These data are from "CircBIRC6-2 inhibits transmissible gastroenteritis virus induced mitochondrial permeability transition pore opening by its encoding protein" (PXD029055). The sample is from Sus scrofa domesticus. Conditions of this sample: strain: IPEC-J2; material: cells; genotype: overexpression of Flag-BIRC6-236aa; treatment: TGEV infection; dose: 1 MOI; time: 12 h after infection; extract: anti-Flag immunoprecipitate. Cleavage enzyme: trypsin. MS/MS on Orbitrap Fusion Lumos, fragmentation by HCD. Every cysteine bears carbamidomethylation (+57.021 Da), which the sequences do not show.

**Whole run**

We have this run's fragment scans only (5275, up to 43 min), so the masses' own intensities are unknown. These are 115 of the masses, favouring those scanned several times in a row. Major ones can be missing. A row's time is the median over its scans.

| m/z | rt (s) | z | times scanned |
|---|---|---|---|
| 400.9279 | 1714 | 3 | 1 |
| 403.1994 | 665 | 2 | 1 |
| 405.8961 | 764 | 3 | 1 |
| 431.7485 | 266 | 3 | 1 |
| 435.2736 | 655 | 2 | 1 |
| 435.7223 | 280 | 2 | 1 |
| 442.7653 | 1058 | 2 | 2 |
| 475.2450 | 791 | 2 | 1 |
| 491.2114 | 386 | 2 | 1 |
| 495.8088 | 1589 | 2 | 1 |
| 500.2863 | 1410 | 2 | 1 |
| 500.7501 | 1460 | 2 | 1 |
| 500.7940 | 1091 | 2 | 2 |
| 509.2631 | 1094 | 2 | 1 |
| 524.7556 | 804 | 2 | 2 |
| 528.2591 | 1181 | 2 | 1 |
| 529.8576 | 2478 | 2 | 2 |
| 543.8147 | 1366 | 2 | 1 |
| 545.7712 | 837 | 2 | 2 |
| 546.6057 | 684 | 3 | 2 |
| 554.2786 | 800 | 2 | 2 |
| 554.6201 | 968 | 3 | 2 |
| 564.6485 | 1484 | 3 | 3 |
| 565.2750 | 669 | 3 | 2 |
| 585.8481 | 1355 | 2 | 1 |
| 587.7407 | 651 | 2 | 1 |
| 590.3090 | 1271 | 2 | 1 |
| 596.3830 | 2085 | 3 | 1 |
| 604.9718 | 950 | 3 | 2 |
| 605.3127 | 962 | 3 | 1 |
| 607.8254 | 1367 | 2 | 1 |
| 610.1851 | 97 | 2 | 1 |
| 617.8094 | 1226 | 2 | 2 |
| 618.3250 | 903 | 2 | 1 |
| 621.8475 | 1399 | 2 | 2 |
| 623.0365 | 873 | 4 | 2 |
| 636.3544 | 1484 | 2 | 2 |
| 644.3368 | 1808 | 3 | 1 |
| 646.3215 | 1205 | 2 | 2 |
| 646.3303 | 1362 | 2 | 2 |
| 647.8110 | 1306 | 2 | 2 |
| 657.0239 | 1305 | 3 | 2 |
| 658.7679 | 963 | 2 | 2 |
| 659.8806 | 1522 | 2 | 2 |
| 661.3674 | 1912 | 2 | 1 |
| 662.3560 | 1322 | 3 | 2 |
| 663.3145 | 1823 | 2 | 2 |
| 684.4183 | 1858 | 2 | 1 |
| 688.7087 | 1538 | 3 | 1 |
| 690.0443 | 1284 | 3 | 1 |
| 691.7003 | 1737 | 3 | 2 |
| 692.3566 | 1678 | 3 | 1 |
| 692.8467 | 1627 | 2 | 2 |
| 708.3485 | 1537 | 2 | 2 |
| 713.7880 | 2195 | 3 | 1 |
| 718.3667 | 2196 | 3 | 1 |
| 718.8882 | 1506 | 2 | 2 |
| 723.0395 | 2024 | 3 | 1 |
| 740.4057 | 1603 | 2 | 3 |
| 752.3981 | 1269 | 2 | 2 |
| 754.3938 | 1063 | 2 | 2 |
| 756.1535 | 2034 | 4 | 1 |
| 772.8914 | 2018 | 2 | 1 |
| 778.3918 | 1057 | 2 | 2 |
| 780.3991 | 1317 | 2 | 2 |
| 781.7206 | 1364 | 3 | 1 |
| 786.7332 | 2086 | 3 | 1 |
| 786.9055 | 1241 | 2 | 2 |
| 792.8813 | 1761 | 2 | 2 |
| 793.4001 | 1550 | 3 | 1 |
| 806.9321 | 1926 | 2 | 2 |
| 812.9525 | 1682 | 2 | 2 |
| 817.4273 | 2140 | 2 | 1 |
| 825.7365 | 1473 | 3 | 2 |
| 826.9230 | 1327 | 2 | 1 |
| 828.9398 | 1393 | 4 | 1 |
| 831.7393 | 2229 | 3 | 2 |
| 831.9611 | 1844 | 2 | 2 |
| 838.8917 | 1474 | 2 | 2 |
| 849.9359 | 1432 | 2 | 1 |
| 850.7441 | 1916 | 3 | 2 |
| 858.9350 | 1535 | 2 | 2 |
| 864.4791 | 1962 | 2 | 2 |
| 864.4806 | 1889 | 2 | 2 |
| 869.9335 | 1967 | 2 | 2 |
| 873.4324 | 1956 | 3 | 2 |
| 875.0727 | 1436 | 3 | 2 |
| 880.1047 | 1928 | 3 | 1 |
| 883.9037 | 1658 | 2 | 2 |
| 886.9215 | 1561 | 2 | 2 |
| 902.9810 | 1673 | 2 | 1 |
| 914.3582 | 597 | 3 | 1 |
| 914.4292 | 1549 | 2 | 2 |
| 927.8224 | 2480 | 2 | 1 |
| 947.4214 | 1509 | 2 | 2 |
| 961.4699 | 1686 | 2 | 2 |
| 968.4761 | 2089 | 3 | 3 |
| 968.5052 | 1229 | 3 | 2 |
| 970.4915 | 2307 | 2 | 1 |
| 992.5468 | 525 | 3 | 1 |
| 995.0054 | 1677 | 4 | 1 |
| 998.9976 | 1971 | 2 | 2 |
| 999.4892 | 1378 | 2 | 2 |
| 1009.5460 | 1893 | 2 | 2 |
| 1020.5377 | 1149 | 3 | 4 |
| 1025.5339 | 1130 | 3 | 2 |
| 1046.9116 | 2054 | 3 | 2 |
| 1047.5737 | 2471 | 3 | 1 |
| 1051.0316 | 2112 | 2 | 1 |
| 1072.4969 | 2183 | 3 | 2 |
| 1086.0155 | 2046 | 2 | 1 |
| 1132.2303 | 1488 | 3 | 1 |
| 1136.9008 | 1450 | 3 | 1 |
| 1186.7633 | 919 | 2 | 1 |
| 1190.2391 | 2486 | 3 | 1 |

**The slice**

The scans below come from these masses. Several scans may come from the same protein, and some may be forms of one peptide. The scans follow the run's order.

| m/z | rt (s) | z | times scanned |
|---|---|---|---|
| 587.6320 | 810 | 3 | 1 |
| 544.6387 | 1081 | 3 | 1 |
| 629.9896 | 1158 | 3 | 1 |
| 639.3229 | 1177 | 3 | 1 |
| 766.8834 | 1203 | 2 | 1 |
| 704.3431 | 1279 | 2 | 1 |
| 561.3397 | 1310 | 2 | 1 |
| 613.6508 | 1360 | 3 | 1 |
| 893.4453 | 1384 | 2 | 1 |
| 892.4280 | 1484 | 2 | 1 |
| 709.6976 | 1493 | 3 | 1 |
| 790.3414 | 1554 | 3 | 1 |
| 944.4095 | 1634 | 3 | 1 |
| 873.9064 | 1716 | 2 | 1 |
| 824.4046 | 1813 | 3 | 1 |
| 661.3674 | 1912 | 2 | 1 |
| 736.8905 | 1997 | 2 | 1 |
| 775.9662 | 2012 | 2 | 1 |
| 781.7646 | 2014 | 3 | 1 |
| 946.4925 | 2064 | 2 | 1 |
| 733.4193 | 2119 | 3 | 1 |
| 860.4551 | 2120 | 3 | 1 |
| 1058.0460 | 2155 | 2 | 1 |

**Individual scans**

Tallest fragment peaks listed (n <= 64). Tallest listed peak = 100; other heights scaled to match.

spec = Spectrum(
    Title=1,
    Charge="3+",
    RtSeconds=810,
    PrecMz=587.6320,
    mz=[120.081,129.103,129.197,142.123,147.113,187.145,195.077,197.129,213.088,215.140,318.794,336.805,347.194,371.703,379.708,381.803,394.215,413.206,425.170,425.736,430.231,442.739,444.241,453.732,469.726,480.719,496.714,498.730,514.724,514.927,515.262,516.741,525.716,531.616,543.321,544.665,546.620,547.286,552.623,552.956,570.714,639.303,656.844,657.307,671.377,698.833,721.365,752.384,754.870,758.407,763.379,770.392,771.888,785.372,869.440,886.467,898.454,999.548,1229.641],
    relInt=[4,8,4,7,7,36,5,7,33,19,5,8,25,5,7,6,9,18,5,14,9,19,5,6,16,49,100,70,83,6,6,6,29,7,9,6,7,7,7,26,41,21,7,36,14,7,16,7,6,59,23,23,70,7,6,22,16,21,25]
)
Proposed peptide: none found

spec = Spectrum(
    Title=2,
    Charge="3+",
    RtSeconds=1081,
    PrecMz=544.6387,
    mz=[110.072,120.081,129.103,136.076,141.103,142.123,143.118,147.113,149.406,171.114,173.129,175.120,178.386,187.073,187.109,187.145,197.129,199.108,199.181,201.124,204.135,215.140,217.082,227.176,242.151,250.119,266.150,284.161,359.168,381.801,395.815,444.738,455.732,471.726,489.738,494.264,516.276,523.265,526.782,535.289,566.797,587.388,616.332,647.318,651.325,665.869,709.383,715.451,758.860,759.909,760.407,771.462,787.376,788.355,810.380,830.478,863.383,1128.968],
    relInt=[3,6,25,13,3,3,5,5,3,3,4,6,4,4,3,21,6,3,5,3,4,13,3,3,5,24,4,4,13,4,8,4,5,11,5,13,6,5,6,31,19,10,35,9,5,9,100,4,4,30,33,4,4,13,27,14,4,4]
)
Proposed peptide: LTSVVTPRPFGSQSR (near certain)
From: LIM domain 7 (A0A4X1V6M2)
Peaks accounted for: 120.081 imm. F | 171.114 TP-CO internal | 173.129 VT-CO internal | 175.120 y1 | 187.109 SV internal | 187.145 a2 | 197.129 b2-H2O | 199.108 TP internal | 201.124 VT internal | 215.140 b2 | 284.161 b3-H2O | 516.276 y9^2 | 566.797 y10^2 | 616.332 y11^2 | 665.869 y12^2 | 709.383 y13^2 | 759.909 y14^2 | 760.407 y14^2+i

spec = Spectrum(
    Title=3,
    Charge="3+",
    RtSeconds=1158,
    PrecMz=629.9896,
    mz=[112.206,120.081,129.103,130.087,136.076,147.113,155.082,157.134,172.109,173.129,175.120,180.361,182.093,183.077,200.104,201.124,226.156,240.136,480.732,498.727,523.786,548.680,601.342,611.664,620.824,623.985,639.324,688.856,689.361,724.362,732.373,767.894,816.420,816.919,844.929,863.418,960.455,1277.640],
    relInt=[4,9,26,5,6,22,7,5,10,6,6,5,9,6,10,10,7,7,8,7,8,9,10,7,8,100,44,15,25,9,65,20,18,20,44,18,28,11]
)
Proposed peptide: QAGPASVPLRTEEEFEK (very likely)
From: Protein disulfide-isomerase (grp-58, E1CAJ5)
Peaks accounted for: 120.081 imm. F | 129.103 y1-H2O | 130.087 y1-NH3 | 147.113 y1 | 155.082 GP internal | 172.109 a2 | 182.093 b2-H2O | 183.077 b2-NH3 | 200.104 b2 | 623.985 parent-H2O^3 | 639.324 y10^2 | 688.856 y11^2 | 689.361 y11^2+i | 724.362 b14-H2O^2 | 732.373 y12^2 | 767.894 y13^2 | 816.420 y14^2 | 816.919 y14^2+i | 844.929 y15^2 | 1277.640 y10

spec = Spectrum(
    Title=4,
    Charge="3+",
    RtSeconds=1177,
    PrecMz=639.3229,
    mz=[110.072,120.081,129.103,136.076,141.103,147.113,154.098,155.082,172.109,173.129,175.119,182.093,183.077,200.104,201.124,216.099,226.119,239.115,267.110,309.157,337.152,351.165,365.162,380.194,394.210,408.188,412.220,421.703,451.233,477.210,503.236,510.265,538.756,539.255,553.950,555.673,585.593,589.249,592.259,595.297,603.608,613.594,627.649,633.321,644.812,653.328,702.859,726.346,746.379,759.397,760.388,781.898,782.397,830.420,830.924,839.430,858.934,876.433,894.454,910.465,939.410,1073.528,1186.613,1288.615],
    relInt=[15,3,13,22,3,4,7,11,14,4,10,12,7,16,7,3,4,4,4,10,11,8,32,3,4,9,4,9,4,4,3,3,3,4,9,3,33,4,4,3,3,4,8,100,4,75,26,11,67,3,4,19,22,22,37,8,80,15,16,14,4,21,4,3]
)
Proposed peptide: QAGPASVPLRTEEEFER (near certain)
From: a variant or close relative of Protein disulfide-isomerase (grp-58, E1CAJ5)
Peaks accounted for: 120.081 imm. F | 155.082 GP internal | 172.109 a2 | 175.119 y1 | 182.093 b2-H2O | 183.077 b2-NH3 | 200.104 b2 | 226.119 y3^2 | 239.115 b3-H2O | 337.152 b4-NH3 | 408.188 b5-NH3 | 451.233 y3 | 539.255 y8-H2O^2 | 553.950 y14^3 | 633.321 parent-H2O^3 | 644.812 y10-NH3^2 | 653.328 y10^2 | 702.859 y11^2 | 746.379 y12^2 | 781.898 y13^2 | 782.397 y13^2+i | 830.420 y14^2 | 830.924 y14^2+i | 858.934 y15^2 | 894.454 y16^2 | 939.410 y7 | 1288.615 y10-NH3

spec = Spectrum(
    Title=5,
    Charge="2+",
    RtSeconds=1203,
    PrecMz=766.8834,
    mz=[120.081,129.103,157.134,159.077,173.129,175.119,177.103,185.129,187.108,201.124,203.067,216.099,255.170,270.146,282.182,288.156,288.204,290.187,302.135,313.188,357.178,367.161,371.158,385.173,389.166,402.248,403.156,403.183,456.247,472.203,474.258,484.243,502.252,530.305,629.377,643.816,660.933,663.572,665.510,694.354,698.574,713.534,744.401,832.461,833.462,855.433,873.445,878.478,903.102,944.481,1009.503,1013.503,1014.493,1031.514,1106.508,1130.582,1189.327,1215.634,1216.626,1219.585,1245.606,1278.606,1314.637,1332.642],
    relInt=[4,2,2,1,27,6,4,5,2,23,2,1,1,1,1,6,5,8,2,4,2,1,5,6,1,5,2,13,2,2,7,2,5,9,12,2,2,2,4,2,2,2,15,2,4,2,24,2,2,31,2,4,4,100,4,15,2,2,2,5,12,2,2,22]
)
Proposed peptide: SLSDVSAEDVQNLR (near certain)
From: LIM domain 7 (A0A4X1V6M2)
Peaks accounted for: 159.077 SA internal | 173.129 a2 | 175.119 y1 | 187.108 VS internal | 201.124 b2 | 203.067 SD internal | 270.146 b3-H2O | 288.156 b3 | 288.204 y2 | 302.135 SDV internal | 385.173 b4-H2O | 389.166 SDVS internal | 402.248 y3 | 403.183 b4 | 472.203 EDVQ internal | 474.258 a5 | 484.243 b5-H2O | 502.252 b5 | 530.305 y4 | 629.377 y5 | 744.401 y6 | 855.433 y7-H2O | 873.445 y7 | 944.481 y8 | 1013.503 y9-H2O | 1014.493 y9-NH3 | 1031.514 y9 | 1130.582 y10 | 1245.606 y11 | 1314.637 y12-H2O | 1332.642 y12

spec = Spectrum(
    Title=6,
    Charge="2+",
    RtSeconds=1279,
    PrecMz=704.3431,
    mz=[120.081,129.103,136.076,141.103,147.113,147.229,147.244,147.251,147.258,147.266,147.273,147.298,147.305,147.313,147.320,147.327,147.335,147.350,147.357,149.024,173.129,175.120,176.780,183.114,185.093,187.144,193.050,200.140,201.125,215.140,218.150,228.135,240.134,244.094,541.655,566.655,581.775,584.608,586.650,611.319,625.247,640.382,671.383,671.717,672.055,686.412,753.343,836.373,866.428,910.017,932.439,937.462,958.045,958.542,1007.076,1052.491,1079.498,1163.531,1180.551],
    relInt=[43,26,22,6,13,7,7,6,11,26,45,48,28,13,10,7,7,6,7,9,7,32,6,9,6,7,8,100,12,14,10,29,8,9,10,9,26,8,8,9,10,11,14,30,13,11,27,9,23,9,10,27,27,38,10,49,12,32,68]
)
Proposed peptide: NIQDALNEYEAK (near certain)
From: Laminin subunit alpha-3 (LAMA3, F1SBB3)
Peaks accounted for: 129.103 y1-H2O | 136.076 imm. Y | 147.113 y1 | 200.140 a2 | 201.125 y2-NH3 | 218.150 y2 | 228.135 b2 | 581.775 y10-H2O^2 | 753.343 y6 | 866.428 y7 | 937.462 y8 | 1052.491 y9 | 1163.531 y10-NH3 | 1180.551 y10

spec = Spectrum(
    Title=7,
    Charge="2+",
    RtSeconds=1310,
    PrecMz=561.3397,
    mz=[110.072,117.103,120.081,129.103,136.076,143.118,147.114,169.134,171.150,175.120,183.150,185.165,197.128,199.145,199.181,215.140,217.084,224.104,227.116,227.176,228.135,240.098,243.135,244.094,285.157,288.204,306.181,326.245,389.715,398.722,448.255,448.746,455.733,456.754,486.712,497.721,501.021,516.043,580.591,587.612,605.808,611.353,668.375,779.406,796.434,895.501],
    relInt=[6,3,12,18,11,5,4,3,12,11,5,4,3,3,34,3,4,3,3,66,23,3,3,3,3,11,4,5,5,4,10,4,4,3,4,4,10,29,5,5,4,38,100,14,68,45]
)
Proposed peptide: LLVQGPPELR (near certain)
From: Basal cell adhesion molecule (BCAM, I3L9I6)
Peaks accounted for: 175.120 y1 | 199.181 a2 | 215.140 EL-CO internal | 227.176 b2 | 228.135 VQ internal | 243.135 EL internal | 285.157 VQG internal | 288.204 y2 | 306.181 y5^2 | 326.245 b3 | 389.715 y7-H2O^2 | 398.722 y7^2 | 448.255 y8^2 | 611.353 y5 | 668.375 y6 | 779.406 y7-NH3 | 796.434 y7 | 895.501 y8

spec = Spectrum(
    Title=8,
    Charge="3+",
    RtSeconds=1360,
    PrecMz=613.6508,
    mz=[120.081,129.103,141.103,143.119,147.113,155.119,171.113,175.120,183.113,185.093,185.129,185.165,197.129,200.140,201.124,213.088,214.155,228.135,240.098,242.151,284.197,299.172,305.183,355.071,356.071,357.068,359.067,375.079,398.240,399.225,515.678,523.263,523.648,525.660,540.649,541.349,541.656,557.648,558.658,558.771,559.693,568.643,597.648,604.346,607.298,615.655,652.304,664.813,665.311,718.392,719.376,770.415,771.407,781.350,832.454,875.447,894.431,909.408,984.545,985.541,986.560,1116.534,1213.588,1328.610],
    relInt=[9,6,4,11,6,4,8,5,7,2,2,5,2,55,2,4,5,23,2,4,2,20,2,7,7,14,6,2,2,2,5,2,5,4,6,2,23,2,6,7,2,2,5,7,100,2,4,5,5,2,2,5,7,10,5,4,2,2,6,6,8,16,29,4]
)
Proposed peptide: NIAVLDPPDADHLYSAK (near certain)
From: Cell division cycle and apoptosis regulator protein 1 (CCAR1, A0A0B8RTV6)
Peaks accounted for: 129.103 y1-H2O | 143.119 AV-CO internal | 147.113 y1 | 171.113 AV internal | 185.093 DP-CO internal | 185.129 IA internal | 200.140 a2 | 201.124 y2-NH3 | 213.088 DP internal | 228.135 b2 | 284.197 IAV internal | 299.172 b3 | 305.183 y3 | 398.240 b4 | 399.225 AVLD internal | 558.771 y10^2 | 607.298 y11^2 | 664.813 y12^2 | 665.311 y12^2+i | 718.392 y6 | 1116.534 y10 | 1213.588 y11 | 1328.610 y12

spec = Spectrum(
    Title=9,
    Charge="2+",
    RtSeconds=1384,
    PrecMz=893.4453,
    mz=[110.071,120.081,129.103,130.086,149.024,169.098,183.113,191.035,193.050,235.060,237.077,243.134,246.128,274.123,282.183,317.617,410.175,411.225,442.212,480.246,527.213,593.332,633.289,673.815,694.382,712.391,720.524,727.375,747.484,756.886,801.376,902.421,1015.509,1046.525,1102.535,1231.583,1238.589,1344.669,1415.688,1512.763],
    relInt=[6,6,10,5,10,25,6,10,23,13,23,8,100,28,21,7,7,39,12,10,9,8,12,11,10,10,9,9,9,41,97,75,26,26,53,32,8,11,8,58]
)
Proposed peptide: CIPALESITPANEDQK (near certain)
From: 60 kDa heat shock protein, mitochondrial (F1SMZ7)
Peaks accounted for: 129.103 y1-H2O | 130.086 y1-NH3 | 169.098 PA internal | 243.134 LE internal | 246.128 a2 | 274.123 b2 | 282.183 IPA internal | 411.225 PALE internal | 442.212 b4 | 527.213 PANED internal | 633.289 y5 | 756.886 y14^2 | 801.376 y7 | 902.421 y8 | 1015.509 y9 | 1102.535 y10 | 1231.583 y11 | 1344.669 y12 | 1415.688 y13 | 1512.763 y14

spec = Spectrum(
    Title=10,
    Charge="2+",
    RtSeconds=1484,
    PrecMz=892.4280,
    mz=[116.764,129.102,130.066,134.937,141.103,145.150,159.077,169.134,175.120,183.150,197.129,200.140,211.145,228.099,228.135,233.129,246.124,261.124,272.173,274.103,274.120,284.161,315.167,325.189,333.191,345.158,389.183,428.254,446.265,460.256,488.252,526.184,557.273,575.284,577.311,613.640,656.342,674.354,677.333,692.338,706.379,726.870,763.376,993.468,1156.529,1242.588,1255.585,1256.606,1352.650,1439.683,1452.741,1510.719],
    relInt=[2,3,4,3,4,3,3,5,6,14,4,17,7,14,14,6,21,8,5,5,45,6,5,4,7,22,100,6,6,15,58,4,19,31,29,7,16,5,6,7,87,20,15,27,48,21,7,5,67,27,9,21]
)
Proposed peptide: SWASPVYTEADGTFPR (near certain)
From: LIM domain 7 (A0A4X1V6M2)
Peaks accounted for: 175.120 y1 | 246.124 a2 | 272.173 y2 | 274.103 DGT internal | 274.120 b2 | 284.161 SPV internal | 345.158 b3 | 577.311 y5 | 692.338 y6 | 763.376 y7 | 993.468 y9 | 1156.529 y10 | 1352.650 y12 | 1439.683 y13 | 1510.719 y14

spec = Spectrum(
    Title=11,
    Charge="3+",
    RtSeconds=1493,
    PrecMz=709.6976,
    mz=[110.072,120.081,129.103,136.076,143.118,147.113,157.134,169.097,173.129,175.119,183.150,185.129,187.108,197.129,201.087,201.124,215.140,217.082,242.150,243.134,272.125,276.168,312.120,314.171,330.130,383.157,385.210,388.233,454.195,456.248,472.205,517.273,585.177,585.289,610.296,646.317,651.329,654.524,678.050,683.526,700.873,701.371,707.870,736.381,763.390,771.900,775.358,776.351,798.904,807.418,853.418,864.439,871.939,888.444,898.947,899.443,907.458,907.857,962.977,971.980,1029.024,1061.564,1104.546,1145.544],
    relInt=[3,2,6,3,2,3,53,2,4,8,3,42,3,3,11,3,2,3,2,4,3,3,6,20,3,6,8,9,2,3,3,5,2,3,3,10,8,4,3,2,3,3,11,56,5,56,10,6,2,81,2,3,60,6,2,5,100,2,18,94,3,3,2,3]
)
Proposed peptide: ALEAEAAGLREQLEEEAAAR (near certain)
From: Myosin-9 (A0A480TAH1)
Peaks accounted for: 157.134 a2 | 175.119 y1 | 185.129 b2 | 201.087 EA internal | 215.140 LE-CO internal | 242.150 QL internal | 243.134 LE internal | 272.125 AEA internal | 312.120 EAE-H2O internal | 314.171 b3 | 330.130 EAE internal | 385.210 b4 | 388.233 y4 | 517.273 y5 | 585.289 b6 | 646.317 y6 | 651.329 y11^2 | 707.870 y12^2 | 736.381 y13^2 | 763.390 y14-NH3^2 | 771.900 y14^2 | 775.358 y7 | 798.904 y15-NH3^2 | 807.418 y15^2 | 871.939 y16^2 | 888.444 y8 | 898.947 y17-NH3^2 | 899.443 y17-NH3^2+i | 907.458 y17^2 | 962.977 y18-H2O^2 | 971.980 y18^2 | 1145.544 y10

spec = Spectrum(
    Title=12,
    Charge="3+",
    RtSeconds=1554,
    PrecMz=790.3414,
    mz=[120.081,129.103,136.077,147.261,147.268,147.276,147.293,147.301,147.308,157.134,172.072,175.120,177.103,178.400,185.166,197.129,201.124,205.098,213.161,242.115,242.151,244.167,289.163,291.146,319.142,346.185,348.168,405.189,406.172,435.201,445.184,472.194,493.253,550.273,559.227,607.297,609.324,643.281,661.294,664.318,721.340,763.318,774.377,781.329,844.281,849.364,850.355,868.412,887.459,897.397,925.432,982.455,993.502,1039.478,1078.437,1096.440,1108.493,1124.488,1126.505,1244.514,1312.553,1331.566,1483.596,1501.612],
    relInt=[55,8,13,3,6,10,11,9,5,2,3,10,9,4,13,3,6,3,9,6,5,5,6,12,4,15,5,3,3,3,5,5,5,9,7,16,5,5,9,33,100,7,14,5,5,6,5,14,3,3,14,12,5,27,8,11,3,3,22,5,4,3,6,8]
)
Proposed peptide: GSGFGGGSGFGGGSGFGGGGFGGGGFGGGR (very likely)
From: Keratin 2 (KRT2, A0A8D1AGQ1) (or a close relative)
Peaks accounted for: 120.081 imm. F | 172.072 GGG internal | 175.120 y1 | 177.103 GF-CO internal | 205.098 GF internal | 289.163 y3 | 319.142 GFGG internal | 346.185 y4 | 406.172 b5 | 445.184 b6-H2O | 493.253 y5 | 550.273 y6 | 607.297 y7 | 664.318 y8 | 721.340 y9 | 850.355 b11-H2O | 868.412 y10 | 925.432 y11 | 982.455 y12 | 1039.478 y13 | 1483.596 b20-H2O | 1501.612 b20

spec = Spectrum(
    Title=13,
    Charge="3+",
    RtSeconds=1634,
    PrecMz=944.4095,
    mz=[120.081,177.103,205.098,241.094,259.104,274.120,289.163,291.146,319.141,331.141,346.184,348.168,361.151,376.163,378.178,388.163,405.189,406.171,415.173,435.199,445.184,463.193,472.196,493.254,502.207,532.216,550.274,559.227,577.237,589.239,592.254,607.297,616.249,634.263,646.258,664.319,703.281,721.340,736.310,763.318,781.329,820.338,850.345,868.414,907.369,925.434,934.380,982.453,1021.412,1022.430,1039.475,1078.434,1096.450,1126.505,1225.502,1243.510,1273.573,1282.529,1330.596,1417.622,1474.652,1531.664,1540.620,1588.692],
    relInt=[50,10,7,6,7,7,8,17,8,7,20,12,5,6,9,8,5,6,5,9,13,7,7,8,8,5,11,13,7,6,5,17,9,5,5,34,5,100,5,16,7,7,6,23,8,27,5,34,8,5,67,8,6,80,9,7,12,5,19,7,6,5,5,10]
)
Against scan 12, this peptide measures about 462.20 Da heavier. Shared peaks include scan 12's y6, y7, y8, y9, y10, y11, y12 and y13.
Proposed peptide: GSGFGGGSGFGGGSGFGGGSGFGGGGFGGGGFGGGR (very likely)
From: Keratin 2 (KRT2, A0A8D1AGQ1) (or a close relative)
Peaks accounted for: 120.081 imm. F | 177.103 GF-CO internal | 205.098 GF internal | 259.104 GGGS internal | 289.163 y3 | 319.141 GFGG internal | 331.141 b4-H2O | 346.184 y4 | 378.178 a5 | 388.163 b5-H2O | 406.171 b5 | 435.199 a6 | 445.184 b6-H2O | 463.193 b6 | 493.254 y5 | 502.207 b7-H2O | 550.274 y6 | 589.239 b8-H2O | 607.297 y7 | 646.258 b9-H2O | 664.319 y8 | 721.340 y9 | 850.345 b11-H2O | 868.414 y10 | 907.369 b12-H2O | 925.434 y11 | 982.453 y12 | 1039.475 y13

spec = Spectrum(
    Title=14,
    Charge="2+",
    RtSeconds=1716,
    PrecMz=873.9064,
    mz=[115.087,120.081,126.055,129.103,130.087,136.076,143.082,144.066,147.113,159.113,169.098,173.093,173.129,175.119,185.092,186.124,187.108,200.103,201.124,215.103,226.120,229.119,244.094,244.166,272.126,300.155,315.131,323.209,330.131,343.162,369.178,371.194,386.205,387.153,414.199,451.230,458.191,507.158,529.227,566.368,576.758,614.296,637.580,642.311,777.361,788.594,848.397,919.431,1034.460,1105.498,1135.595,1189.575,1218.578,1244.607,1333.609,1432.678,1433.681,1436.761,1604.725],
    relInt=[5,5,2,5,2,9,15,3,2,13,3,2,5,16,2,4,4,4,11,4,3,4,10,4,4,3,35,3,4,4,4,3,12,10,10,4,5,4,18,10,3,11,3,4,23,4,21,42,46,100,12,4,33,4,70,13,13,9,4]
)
Proposed peptide: AAGDVDIADAAYYFER (near certain)
From: EPCAM/Trop-2 C-terminal domain-containing protein (A0A4X1STQ2)
Peaks accounted for: 115.087 a2 | 120.081 imm. F | 136.076 imm. Y | 143.082 b2 | 175.119 y1 | 187.108 DV-CO internal | 200.103 b3 | 201.124 DI-CO internal | 215.103 DV internal | 229.119 DI internal | 244.094 AGD internal | 272.126 GDV internal | 300.155 DIA internal | 315.131 b4 | 330.131 DVD internal | 343.162 AGDV internal | 371.194 IADA internal | 386.205 a5 | 387.153 GDVD internal | 414.199 b5 | 451.230 y3 | 529.227 b6 | 614.296 y4 | 642.311 b7 | 777.361 y5 | 848.397 y6 | 919.431 y7 | 1034.460 y8 | 1105.498 y9 | 1218.578 y10 | 1333.609 y11 | 1432.678 y12 | 1433.681 y12+i | 1604.725 y14

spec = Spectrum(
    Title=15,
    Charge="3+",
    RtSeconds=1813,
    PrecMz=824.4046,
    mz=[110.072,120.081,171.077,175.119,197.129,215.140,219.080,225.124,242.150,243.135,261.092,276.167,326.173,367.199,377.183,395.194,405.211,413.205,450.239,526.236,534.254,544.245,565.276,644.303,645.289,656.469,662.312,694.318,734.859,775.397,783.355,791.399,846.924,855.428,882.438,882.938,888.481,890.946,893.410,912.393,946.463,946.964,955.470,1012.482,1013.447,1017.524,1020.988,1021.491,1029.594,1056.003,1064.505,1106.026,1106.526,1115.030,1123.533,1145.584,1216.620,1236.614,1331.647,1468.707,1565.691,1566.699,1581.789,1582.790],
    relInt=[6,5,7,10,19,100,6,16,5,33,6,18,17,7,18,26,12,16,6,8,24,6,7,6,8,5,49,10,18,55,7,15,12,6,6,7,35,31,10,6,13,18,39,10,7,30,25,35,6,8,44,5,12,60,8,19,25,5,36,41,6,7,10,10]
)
Proposed peptide: ELTSMEAQLHDAQELLQEETR (near certain)
From: Myosin-9 (A0A480TAH1)
Peaks accounted for: 110.072 imm. H | 175.119 y1 | 215.140 a2 | 219.080 SM internal | 225.124 b2-H2O | 242.150 QL internal | 243.135 b2 | 261.092 ME internal | 276.167 y2 | 326.173 b3-H2O | 405.211 y3 | 413.205 b4-H2O | 534.254 y4 | 544.245 b5-H2O | 644.303 y5-H2O | 645.289 y5-NH3 | 662.312 y5 | 734.859 y12^2 | 775.397 y6 | 783.355 b14-H2O^2 | 791.399 y13^2 | 855.428 y14^2 | 882.438 y15-NH3^2 | 882.938 y15-NH3^2+i | 888.481 y7 | 890.946 y15^2 | 946.463 y16-H2O^2 | 946.964 y16-NH3^2 | 955.470 y16^2 | 1012.482 y17-NH3^2 | 1017.524 y8 | 1020.988 y17^2 | 1021.491 y17^2+i | 1064.505 y18^2 | 1106.026 y19-H2O^2 | 1106.526 y19-NH3^2 | 1115.030 y19^2 | 1145.584 y9 | 1216.620 y10 | 1331.647 y11 | 1468.707 y12 | 1565.691 b14-H2O | 1566.699 b14-H2O+i | 1581.789 y13 | 1582.790 y13+i

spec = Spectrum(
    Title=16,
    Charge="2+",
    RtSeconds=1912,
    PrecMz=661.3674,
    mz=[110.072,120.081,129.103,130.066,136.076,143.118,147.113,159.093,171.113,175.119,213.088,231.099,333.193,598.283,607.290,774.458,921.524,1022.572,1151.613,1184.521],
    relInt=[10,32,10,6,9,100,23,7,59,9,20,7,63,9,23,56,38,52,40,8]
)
Proposed peptide: GLETFSQLIWK (near certain)
From: Beta-hexosaminidase (A0A4X1TFU7)
Peaks accounted for: 120.081 imm. F | 129.103 y1-H2O | 143.118 a2 | 147.113 y1 | 159.093 imm. W | 171.113 b2 | 213.088 ET-H2O internal | 231.099 ET internal | 333.193 y2 | 774.458 y6 | 921.524 y7 | 1022.572 y8 | 1151.613 y9

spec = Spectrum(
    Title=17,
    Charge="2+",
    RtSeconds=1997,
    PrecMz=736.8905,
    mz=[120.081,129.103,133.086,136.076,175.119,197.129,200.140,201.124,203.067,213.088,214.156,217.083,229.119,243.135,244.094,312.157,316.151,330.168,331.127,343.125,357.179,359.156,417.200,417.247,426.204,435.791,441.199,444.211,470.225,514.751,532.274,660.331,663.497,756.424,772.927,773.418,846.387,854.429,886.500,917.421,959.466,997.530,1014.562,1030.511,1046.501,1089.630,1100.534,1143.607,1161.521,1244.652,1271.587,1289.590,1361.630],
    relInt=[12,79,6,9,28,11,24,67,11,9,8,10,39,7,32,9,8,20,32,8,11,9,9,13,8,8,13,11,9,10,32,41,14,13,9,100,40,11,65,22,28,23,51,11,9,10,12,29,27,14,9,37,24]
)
Proposed peptide: DLTEQILQDIER (near certain)
From: Trifunctional purine biosynthetic protein adenosine-3 (A0A480JW12)
Peaks accounted for: 175.119 y1 | 201.124 a2 | 229.119 b2 | 243.135 IE internal | 244.094 QD internal | 312.157 b3-H2O | 330.168 b3 | 357.179 LQD internal | 359.156 TEQ internal | 417.247 y3 | 441.199 b4-H2O | 532.274 y4 | 660.331 y5 | 773.418 y6 | 886.500 y7 | 997.530 y8-NH3 | 1014.562 y8 | 1143.607 y9 | 1244.652 y10

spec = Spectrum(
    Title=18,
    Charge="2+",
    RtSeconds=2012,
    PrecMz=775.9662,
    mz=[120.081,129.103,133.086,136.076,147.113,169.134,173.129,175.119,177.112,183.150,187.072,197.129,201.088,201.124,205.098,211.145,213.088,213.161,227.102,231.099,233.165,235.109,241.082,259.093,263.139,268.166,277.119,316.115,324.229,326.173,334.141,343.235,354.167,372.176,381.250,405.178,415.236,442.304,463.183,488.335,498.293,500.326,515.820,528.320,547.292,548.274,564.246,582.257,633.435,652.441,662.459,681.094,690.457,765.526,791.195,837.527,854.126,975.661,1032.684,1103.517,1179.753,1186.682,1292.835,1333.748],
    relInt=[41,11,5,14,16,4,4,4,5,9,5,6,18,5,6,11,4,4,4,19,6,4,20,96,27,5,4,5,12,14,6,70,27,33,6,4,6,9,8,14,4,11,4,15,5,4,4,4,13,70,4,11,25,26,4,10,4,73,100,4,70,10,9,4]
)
Proposed peptide: EEIFGPILPIVPVK (near certain)
From: Aldehyde dehydrogenase family 3 member A2 (A0A8D1AWL6)
Peaks accounted for: 120.081 imm. F | 129.103 y1-H2O | 147.113 y1 | 169.134 VP-CO internal | 183.150 PI-CO internal | 197.129 VP internal | 205.098 FG internal | 211.145 PI internal | 213.161 IV internal | 231.099 a2 | 241.082 b2-H2O | 259.093 b2 | 268.166 GPI internal | 324.229 PIL internal | 343.235 y3 | 354.167 b3-H2O | 372.176 b3 | 381.250 GPIL internal | 415.236 IFGP internal | 442.304 y4 | 488.335 y9^2 | 633.435 PILPIV internal | 652.441 y6 | 765.526 y7 | 975.661 y9 | 1032.684 y10 | 1179.753 y11 | 1292.835 y12

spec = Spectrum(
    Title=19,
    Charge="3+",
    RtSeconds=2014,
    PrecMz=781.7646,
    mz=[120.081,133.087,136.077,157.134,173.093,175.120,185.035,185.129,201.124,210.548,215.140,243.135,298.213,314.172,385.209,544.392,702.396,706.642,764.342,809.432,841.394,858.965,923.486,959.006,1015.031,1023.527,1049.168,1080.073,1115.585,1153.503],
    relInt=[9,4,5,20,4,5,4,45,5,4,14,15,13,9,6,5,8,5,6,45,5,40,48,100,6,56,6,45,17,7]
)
Proposed peptide: LALEAEVSELRTELSNLQTAR (very likely)
From: Myosin-9 (A0A480TAH1)
Peaks accounted for: 157.134 a2 | 173.093 TA internal | 175.120 y1 | 185.129 b2 | 201.124 LS internal | 215.140 LE-CO internal | 243.135 LE internal | 298.213 b3 | 314.172 ALE internal | 385.209 ALEA internal | 702.396 y6 | 809.432 y14^2 | 858.965 y15^2 | 923.486 y16^2 | 959.006 y17^2 | 1023.527 y18^2 | 1080.073 y19^2 | 1115.585 y20^2

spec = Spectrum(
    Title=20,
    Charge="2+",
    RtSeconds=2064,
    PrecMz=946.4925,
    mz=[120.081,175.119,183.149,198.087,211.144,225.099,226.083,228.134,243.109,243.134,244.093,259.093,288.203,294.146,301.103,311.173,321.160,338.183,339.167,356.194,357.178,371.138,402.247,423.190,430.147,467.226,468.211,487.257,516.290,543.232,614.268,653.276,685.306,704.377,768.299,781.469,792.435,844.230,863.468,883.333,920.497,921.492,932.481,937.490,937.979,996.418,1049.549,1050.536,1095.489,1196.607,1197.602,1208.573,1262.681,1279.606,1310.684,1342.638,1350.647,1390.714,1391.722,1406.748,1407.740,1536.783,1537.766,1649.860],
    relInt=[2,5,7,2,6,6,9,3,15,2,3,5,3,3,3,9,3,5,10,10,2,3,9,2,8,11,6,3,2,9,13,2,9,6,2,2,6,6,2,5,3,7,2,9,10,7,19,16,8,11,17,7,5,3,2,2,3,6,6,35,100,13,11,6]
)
Proposed peptide: QNLEPLFEQYINDLR (near certain)
From: Keratin, type II cytoskeletal 5 (LOC110260665, A0A8D1UVX0) (or a close relative)
Peaks accounted for: 120.081 imm. F | 175.119 y1 | 183.149 PL-CO internal | 211.144 PL internal | 225.099 b2-H2O | 226.083 b2-NH3 | 228.134 NL internal | 243.109 b2 | 288.203 y2 | 338.183 b3-H2O | 339.167 b3-NH3 | 356.194 b3 | 357.178 NLE internal | 467.226 b4-H2O | 468.211 b4-NH3 | 487.257 EPLF internal | 704.377 y11^2 | 921.492 y7 | 937.490 parent-H2O^2 | 937.979 parent-NH3^2 | 1050.536 y8 | 1197.602 y9 | 1310.684 y10 | 1390.714 y11-NH3 | 1391.722 y11-NH3+i | 1407.740 y11 | 1536.783 y12 | 1649.860 y13

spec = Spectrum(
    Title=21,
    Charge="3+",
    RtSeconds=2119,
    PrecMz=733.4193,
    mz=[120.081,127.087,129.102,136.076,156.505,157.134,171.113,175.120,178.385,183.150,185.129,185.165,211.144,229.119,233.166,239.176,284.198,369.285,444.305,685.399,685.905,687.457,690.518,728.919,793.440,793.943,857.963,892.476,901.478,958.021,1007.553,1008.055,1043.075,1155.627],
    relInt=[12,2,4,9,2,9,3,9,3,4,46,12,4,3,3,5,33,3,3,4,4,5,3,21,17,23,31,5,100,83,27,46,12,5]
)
Proposed peptide: LAVLSEESAALLELWELRR (near certain)
From: Spectrin alpha chain, non-erythrocytic 1 (SPTAN1, A0A8D1ZZX4)
Peaks accounted for: 157.134 a2 | 171.113 AV internal | 175.120 y1 | 185.129 b2 | 284.198 b3 | 444.305 y3 | 685.399 y11^2 | 685.905 y11^2+i | 728.919 y12^2 | 793.440 y13^2 | 793.943 y13^2+i | 857.963 y14^2 | 892.476 y15-H2O^2 | 901.478 y15^2 | 958.021 y16^2 | 1007.553 y17^2 | 1008.055 y17^2+i | 1043.075 y18^2

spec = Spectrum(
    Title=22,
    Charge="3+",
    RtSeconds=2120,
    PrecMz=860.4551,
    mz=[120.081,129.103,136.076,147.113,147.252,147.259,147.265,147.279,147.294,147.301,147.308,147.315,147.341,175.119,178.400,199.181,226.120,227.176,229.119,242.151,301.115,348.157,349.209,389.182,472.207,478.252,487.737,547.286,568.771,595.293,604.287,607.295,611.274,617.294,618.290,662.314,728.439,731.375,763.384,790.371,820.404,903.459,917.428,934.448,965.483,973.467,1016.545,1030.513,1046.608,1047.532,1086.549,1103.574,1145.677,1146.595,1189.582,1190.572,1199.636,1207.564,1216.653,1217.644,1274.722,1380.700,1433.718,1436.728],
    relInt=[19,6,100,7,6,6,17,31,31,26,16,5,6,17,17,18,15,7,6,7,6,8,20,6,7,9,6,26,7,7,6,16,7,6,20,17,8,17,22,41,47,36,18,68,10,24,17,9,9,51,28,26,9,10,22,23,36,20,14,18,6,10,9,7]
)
Proposed peptide: LLPQYLDQDLYAVINGGVEETTK (near certain)
From: Aldehyde dehydrogenase family 3 member A2 (A0A8D1AWL6)
Peaks accounted for: 129.103 y1-H2O | 136.076 imm. Y | 147.113 y1 | 199.181 a2 | 226.120 PQ internal | 227.176 b2 | 229.119 LD internal | 349.209 y3 | 389.182 PQY internal | 472.207 LDQD internal | 478.252 y4 | 607.295 y5 | 617.294 PQYLD internal | 728.439 b6 | 763.384 y7 | 820.404 y8 | 917.428 y9-NH3 | 934.448 y9 | 1030.513 y10-NH3 | 1047.532 y10 | 1086.549 b9 | 1146.595 y11 | 1199.636 b10 | 1217.644 y12 | 1380.700 y13 | 1433.718 b12

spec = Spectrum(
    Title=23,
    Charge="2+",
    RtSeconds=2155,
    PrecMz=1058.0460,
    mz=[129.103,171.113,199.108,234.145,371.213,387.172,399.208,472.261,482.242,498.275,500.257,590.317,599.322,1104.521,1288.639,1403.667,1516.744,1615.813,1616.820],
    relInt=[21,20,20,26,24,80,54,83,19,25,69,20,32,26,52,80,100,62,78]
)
Proposed peptide: TPMGIVLDALEQQEENISK (near certain)
From: PRA1 family protein 3 (ARL6IP5, Q56P28)
Peaks accounted for: 129.103 y1-H2O | 171.113 a2 | 199.108 b2 | 234.145 y2 | 387.172 b4 | 399.208 PMGI internal | 472.261 a5 | 482.242 b5-H2O | 498.275 PMGIV internal | 500.257 b5 | 590.317 y5 | 599.322 b6 | 1104.521 y9 | 1288.639 y11 | 1403.667 y12 | 1516.744 y13 | 1615.813 y14 | 1616.820 y14+i

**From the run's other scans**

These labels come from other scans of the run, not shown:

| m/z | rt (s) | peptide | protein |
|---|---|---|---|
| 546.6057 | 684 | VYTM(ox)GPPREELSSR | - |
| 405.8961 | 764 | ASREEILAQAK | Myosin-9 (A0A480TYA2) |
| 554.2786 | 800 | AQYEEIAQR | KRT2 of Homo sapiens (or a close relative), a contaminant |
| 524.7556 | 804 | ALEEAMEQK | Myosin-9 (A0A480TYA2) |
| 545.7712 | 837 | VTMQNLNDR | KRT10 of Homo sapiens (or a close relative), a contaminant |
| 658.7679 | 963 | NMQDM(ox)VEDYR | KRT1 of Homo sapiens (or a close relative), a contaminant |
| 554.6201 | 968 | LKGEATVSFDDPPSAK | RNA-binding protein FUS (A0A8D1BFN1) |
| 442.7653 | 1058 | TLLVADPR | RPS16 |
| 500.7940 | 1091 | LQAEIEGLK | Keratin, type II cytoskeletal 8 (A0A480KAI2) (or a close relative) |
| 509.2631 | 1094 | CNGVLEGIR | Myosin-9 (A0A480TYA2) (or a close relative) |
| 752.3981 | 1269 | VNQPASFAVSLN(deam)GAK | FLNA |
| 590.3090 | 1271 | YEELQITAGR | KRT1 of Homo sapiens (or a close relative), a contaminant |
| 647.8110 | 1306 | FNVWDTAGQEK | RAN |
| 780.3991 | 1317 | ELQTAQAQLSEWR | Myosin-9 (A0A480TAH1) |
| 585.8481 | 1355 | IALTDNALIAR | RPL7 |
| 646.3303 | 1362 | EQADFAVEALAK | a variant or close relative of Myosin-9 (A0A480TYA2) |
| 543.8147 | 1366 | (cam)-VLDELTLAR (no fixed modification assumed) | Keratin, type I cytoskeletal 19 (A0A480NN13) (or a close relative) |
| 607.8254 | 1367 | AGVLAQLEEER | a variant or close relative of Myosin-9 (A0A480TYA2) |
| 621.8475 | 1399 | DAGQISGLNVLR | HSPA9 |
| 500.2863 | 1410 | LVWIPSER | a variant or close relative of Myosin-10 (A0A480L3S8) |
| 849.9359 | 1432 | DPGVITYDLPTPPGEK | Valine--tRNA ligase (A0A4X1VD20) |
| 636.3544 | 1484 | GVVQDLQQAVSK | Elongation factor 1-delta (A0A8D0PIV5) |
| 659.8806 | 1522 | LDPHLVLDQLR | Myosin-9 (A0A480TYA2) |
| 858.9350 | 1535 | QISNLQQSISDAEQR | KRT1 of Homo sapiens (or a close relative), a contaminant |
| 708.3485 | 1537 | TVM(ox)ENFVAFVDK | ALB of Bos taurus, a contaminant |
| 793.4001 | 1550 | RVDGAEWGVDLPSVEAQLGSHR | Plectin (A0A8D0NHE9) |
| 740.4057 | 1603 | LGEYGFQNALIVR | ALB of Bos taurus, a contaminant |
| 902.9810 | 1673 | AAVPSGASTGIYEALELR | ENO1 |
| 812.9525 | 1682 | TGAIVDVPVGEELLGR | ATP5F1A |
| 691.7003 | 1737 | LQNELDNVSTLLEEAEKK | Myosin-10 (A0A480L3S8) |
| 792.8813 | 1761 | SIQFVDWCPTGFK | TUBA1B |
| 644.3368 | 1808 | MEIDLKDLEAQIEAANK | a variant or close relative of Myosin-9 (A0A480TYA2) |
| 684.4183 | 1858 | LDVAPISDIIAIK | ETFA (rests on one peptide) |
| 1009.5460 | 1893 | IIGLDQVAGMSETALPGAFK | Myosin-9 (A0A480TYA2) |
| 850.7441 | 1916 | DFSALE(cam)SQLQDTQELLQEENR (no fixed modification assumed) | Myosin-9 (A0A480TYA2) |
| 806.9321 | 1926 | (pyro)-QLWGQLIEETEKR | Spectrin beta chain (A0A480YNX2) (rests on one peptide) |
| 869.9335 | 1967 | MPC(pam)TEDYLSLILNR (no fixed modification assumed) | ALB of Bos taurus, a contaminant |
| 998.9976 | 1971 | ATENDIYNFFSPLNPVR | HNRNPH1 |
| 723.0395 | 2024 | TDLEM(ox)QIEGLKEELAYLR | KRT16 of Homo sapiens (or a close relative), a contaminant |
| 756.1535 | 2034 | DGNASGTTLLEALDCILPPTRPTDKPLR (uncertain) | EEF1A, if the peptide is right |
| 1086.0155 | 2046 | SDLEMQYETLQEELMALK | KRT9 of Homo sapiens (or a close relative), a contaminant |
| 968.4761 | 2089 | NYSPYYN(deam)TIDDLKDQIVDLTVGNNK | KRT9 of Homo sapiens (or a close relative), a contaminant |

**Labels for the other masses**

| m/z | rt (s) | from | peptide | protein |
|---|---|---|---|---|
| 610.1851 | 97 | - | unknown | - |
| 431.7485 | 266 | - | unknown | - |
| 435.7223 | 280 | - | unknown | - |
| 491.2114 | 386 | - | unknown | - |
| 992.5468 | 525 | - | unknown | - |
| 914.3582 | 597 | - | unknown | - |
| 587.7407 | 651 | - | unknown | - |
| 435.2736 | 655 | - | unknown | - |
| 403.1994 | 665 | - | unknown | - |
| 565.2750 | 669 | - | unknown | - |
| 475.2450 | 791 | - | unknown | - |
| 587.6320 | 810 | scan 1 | unknown | - |
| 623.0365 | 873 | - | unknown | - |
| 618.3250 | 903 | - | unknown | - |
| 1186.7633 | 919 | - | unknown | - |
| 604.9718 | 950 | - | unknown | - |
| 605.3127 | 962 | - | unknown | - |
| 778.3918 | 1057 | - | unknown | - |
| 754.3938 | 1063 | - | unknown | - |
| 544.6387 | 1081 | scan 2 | LTSVVTPRPFGSQSR | LIM domain 7 (A0A4X1V6M2) |
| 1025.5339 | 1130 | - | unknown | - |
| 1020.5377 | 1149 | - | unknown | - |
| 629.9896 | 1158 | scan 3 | QAGPASVPLRTEEEFEK | grp-58 |
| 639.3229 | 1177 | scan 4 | QAGPASVPLRTEEEFER | a variant or close relative of grp-58 |
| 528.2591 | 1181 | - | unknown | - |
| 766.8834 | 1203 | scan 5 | SLSDVSAEDVQNLR | LIM domain 7 (A0A4X1V6M2) |
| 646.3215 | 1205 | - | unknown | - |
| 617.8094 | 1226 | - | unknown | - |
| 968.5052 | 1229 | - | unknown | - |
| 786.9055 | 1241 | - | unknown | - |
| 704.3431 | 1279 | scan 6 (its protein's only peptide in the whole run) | NIQDALNEYEAK | LAMA3 (rests on one peptide) |
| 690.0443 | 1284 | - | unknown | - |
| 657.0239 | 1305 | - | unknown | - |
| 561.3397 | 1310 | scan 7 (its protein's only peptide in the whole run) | LLVQGPPELR | BCAM (rests on one peptide) |
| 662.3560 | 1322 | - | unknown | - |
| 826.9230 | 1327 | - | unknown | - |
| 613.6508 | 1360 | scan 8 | NIAVLDPPDADHLYSAK | CCAR1 |
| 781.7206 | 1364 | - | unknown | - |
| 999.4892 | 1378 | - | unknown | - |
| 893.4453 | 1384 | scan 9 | CIPALESITPANEDQK | 60 kDa heat shock protein, mitochondrial (F1SMZ7) |
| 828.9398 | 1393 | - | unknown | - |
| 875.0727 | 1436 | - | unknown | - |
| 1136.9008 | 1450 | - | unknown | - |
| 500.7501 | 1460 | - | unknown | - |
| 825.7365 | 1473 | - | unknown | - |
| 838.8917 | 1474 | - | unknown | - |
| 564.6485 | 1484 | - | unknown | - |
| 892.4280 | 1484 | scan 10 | SWASPVYTEADGTFPR | LIM domain 7 (A0A4X1V6M2) |
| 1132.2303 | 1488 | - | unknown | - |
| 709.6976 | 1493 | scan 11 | ALEAEAAGLREQLEEEAAAR | Myosin-9 (A0A480TAH1) |
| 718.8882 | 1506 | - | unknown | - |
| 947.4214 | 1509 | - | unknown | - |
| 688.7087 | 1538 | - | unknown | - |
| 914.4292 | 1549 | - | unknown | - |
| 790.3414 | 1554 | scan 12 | GSGFGGGSGFGGGSGFGGGGFGGGGFGGGR | KRT2 (or a close relative) |
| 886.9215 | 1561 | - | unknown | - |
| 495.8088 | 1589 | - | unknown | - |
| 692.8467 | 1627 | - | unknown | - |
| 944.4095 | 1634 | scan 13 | GSGFGGGSGFGGGSGFGGGSGFGGGGFGGGGFGGGR | KRT2 (or a close relative) |
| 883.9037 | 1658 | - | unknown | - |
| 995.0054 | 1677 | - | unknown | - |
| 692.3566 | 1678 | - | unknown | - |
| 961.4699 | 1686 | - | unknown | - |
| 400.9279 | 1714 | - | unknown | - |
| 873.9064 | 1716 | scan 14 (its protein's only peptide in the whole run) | AAGDVDIADAAYYFER | EPCAM/Trop-2 C-terminal domain-containing protein (A0A4X1STQ2) (rests on one peptide) |
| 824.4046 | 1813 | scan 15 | ELTSMEAQLHDAQELLQEETR | Myosin-9 (A0A480TAH1) |
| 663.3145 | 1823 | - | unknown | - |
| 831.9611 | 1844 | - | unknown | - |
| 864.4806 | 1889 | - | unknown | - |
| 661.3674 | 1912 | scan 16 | GLETFSQLIWK | Beta-hexosaminidase (A0A4X1TFU7) |
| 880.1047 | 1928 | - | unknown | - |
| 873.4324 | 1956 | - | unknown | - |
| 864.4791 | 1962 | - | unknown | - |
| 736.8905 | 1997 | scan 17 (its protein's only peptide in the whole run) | DLTEQILQDIER | Trifunctional purine biosynthetic protein adenosine-3 (A0A480JW12) (rests on one peptide) |
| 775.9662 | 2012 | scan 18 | EEIFGPILPIVPVK | Aldehyde dehydrogenase family 3 member A2 (A0A8D1AWL6) |
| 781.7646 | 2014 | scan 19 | LALEAEVSELRTELSNLQTAR | Myosin-9 (A0A480TAH1) |
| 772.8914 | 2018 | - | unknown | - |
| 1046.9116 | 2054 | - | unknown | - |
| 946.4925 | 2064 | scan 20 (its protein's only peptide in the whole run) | QNLEPLFEQYINDLR | Keratin, type II cytoskeletal 5 (A0A8D1UVX0) (or a close relative) (rests on one peptide) |
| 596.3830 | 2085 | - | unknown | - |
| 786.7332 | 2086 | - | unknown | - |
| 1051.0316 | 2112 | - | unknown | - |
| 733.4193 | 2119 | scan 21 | LAVLSEESAALLELWELRR | SPTAN1 |
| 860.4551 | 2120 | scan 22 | LLPQYLDQDLYAVINGGVEETTK | Aldehyde dehydrogenase family 3 member A2 (A0A8D1AWL6) |
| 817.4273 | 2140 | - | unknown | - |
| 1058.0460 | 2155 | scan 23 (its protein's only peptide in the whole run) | TPMGIVLDALEQQEENISK | ARL6IP5 (rests on one peptide) |
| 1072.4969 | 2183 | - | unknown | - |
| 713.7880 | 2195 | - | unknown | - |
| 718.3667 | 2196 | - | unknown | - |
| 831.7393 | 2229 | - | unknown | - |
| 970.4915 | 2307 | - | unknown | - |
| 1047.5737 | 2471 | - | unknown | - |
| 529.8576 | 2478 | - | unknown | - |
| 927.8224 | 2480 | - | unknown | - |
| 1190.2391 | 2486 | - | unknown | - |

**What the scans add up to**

- Scans 2, 5 and 10: 3 peptides of LIM domain 7 (A0A4X1V6M2). These scans cover residues 287-302, 315-328 and 519-533 of its 1287 residues.
- Scans 3 and 4: 2 peptides of Protein disulfide-isomerase (grp-58, E1CAJ5) or of its close relatives.
- Scans 11, 15 and 19: 3 peptides of Myosin-9 (A0A480TAH1). These scans cover residues 1220-1240, 1302-1322 and 1333-1352 of its 1974 residues.
- Scans 12 and 13: 2 peptides of Keratin 2 (KRT2, A0A8D1AGQ1). These scans cover residues 97-132 of its 642 residues.
- Scans 18 and 22: 2 peptides of Aldehyde dehydrogenase family 3 member A2 (A0A8D1AWL6). These scans cover residues 227-249 and 407-420 of its 578 residues.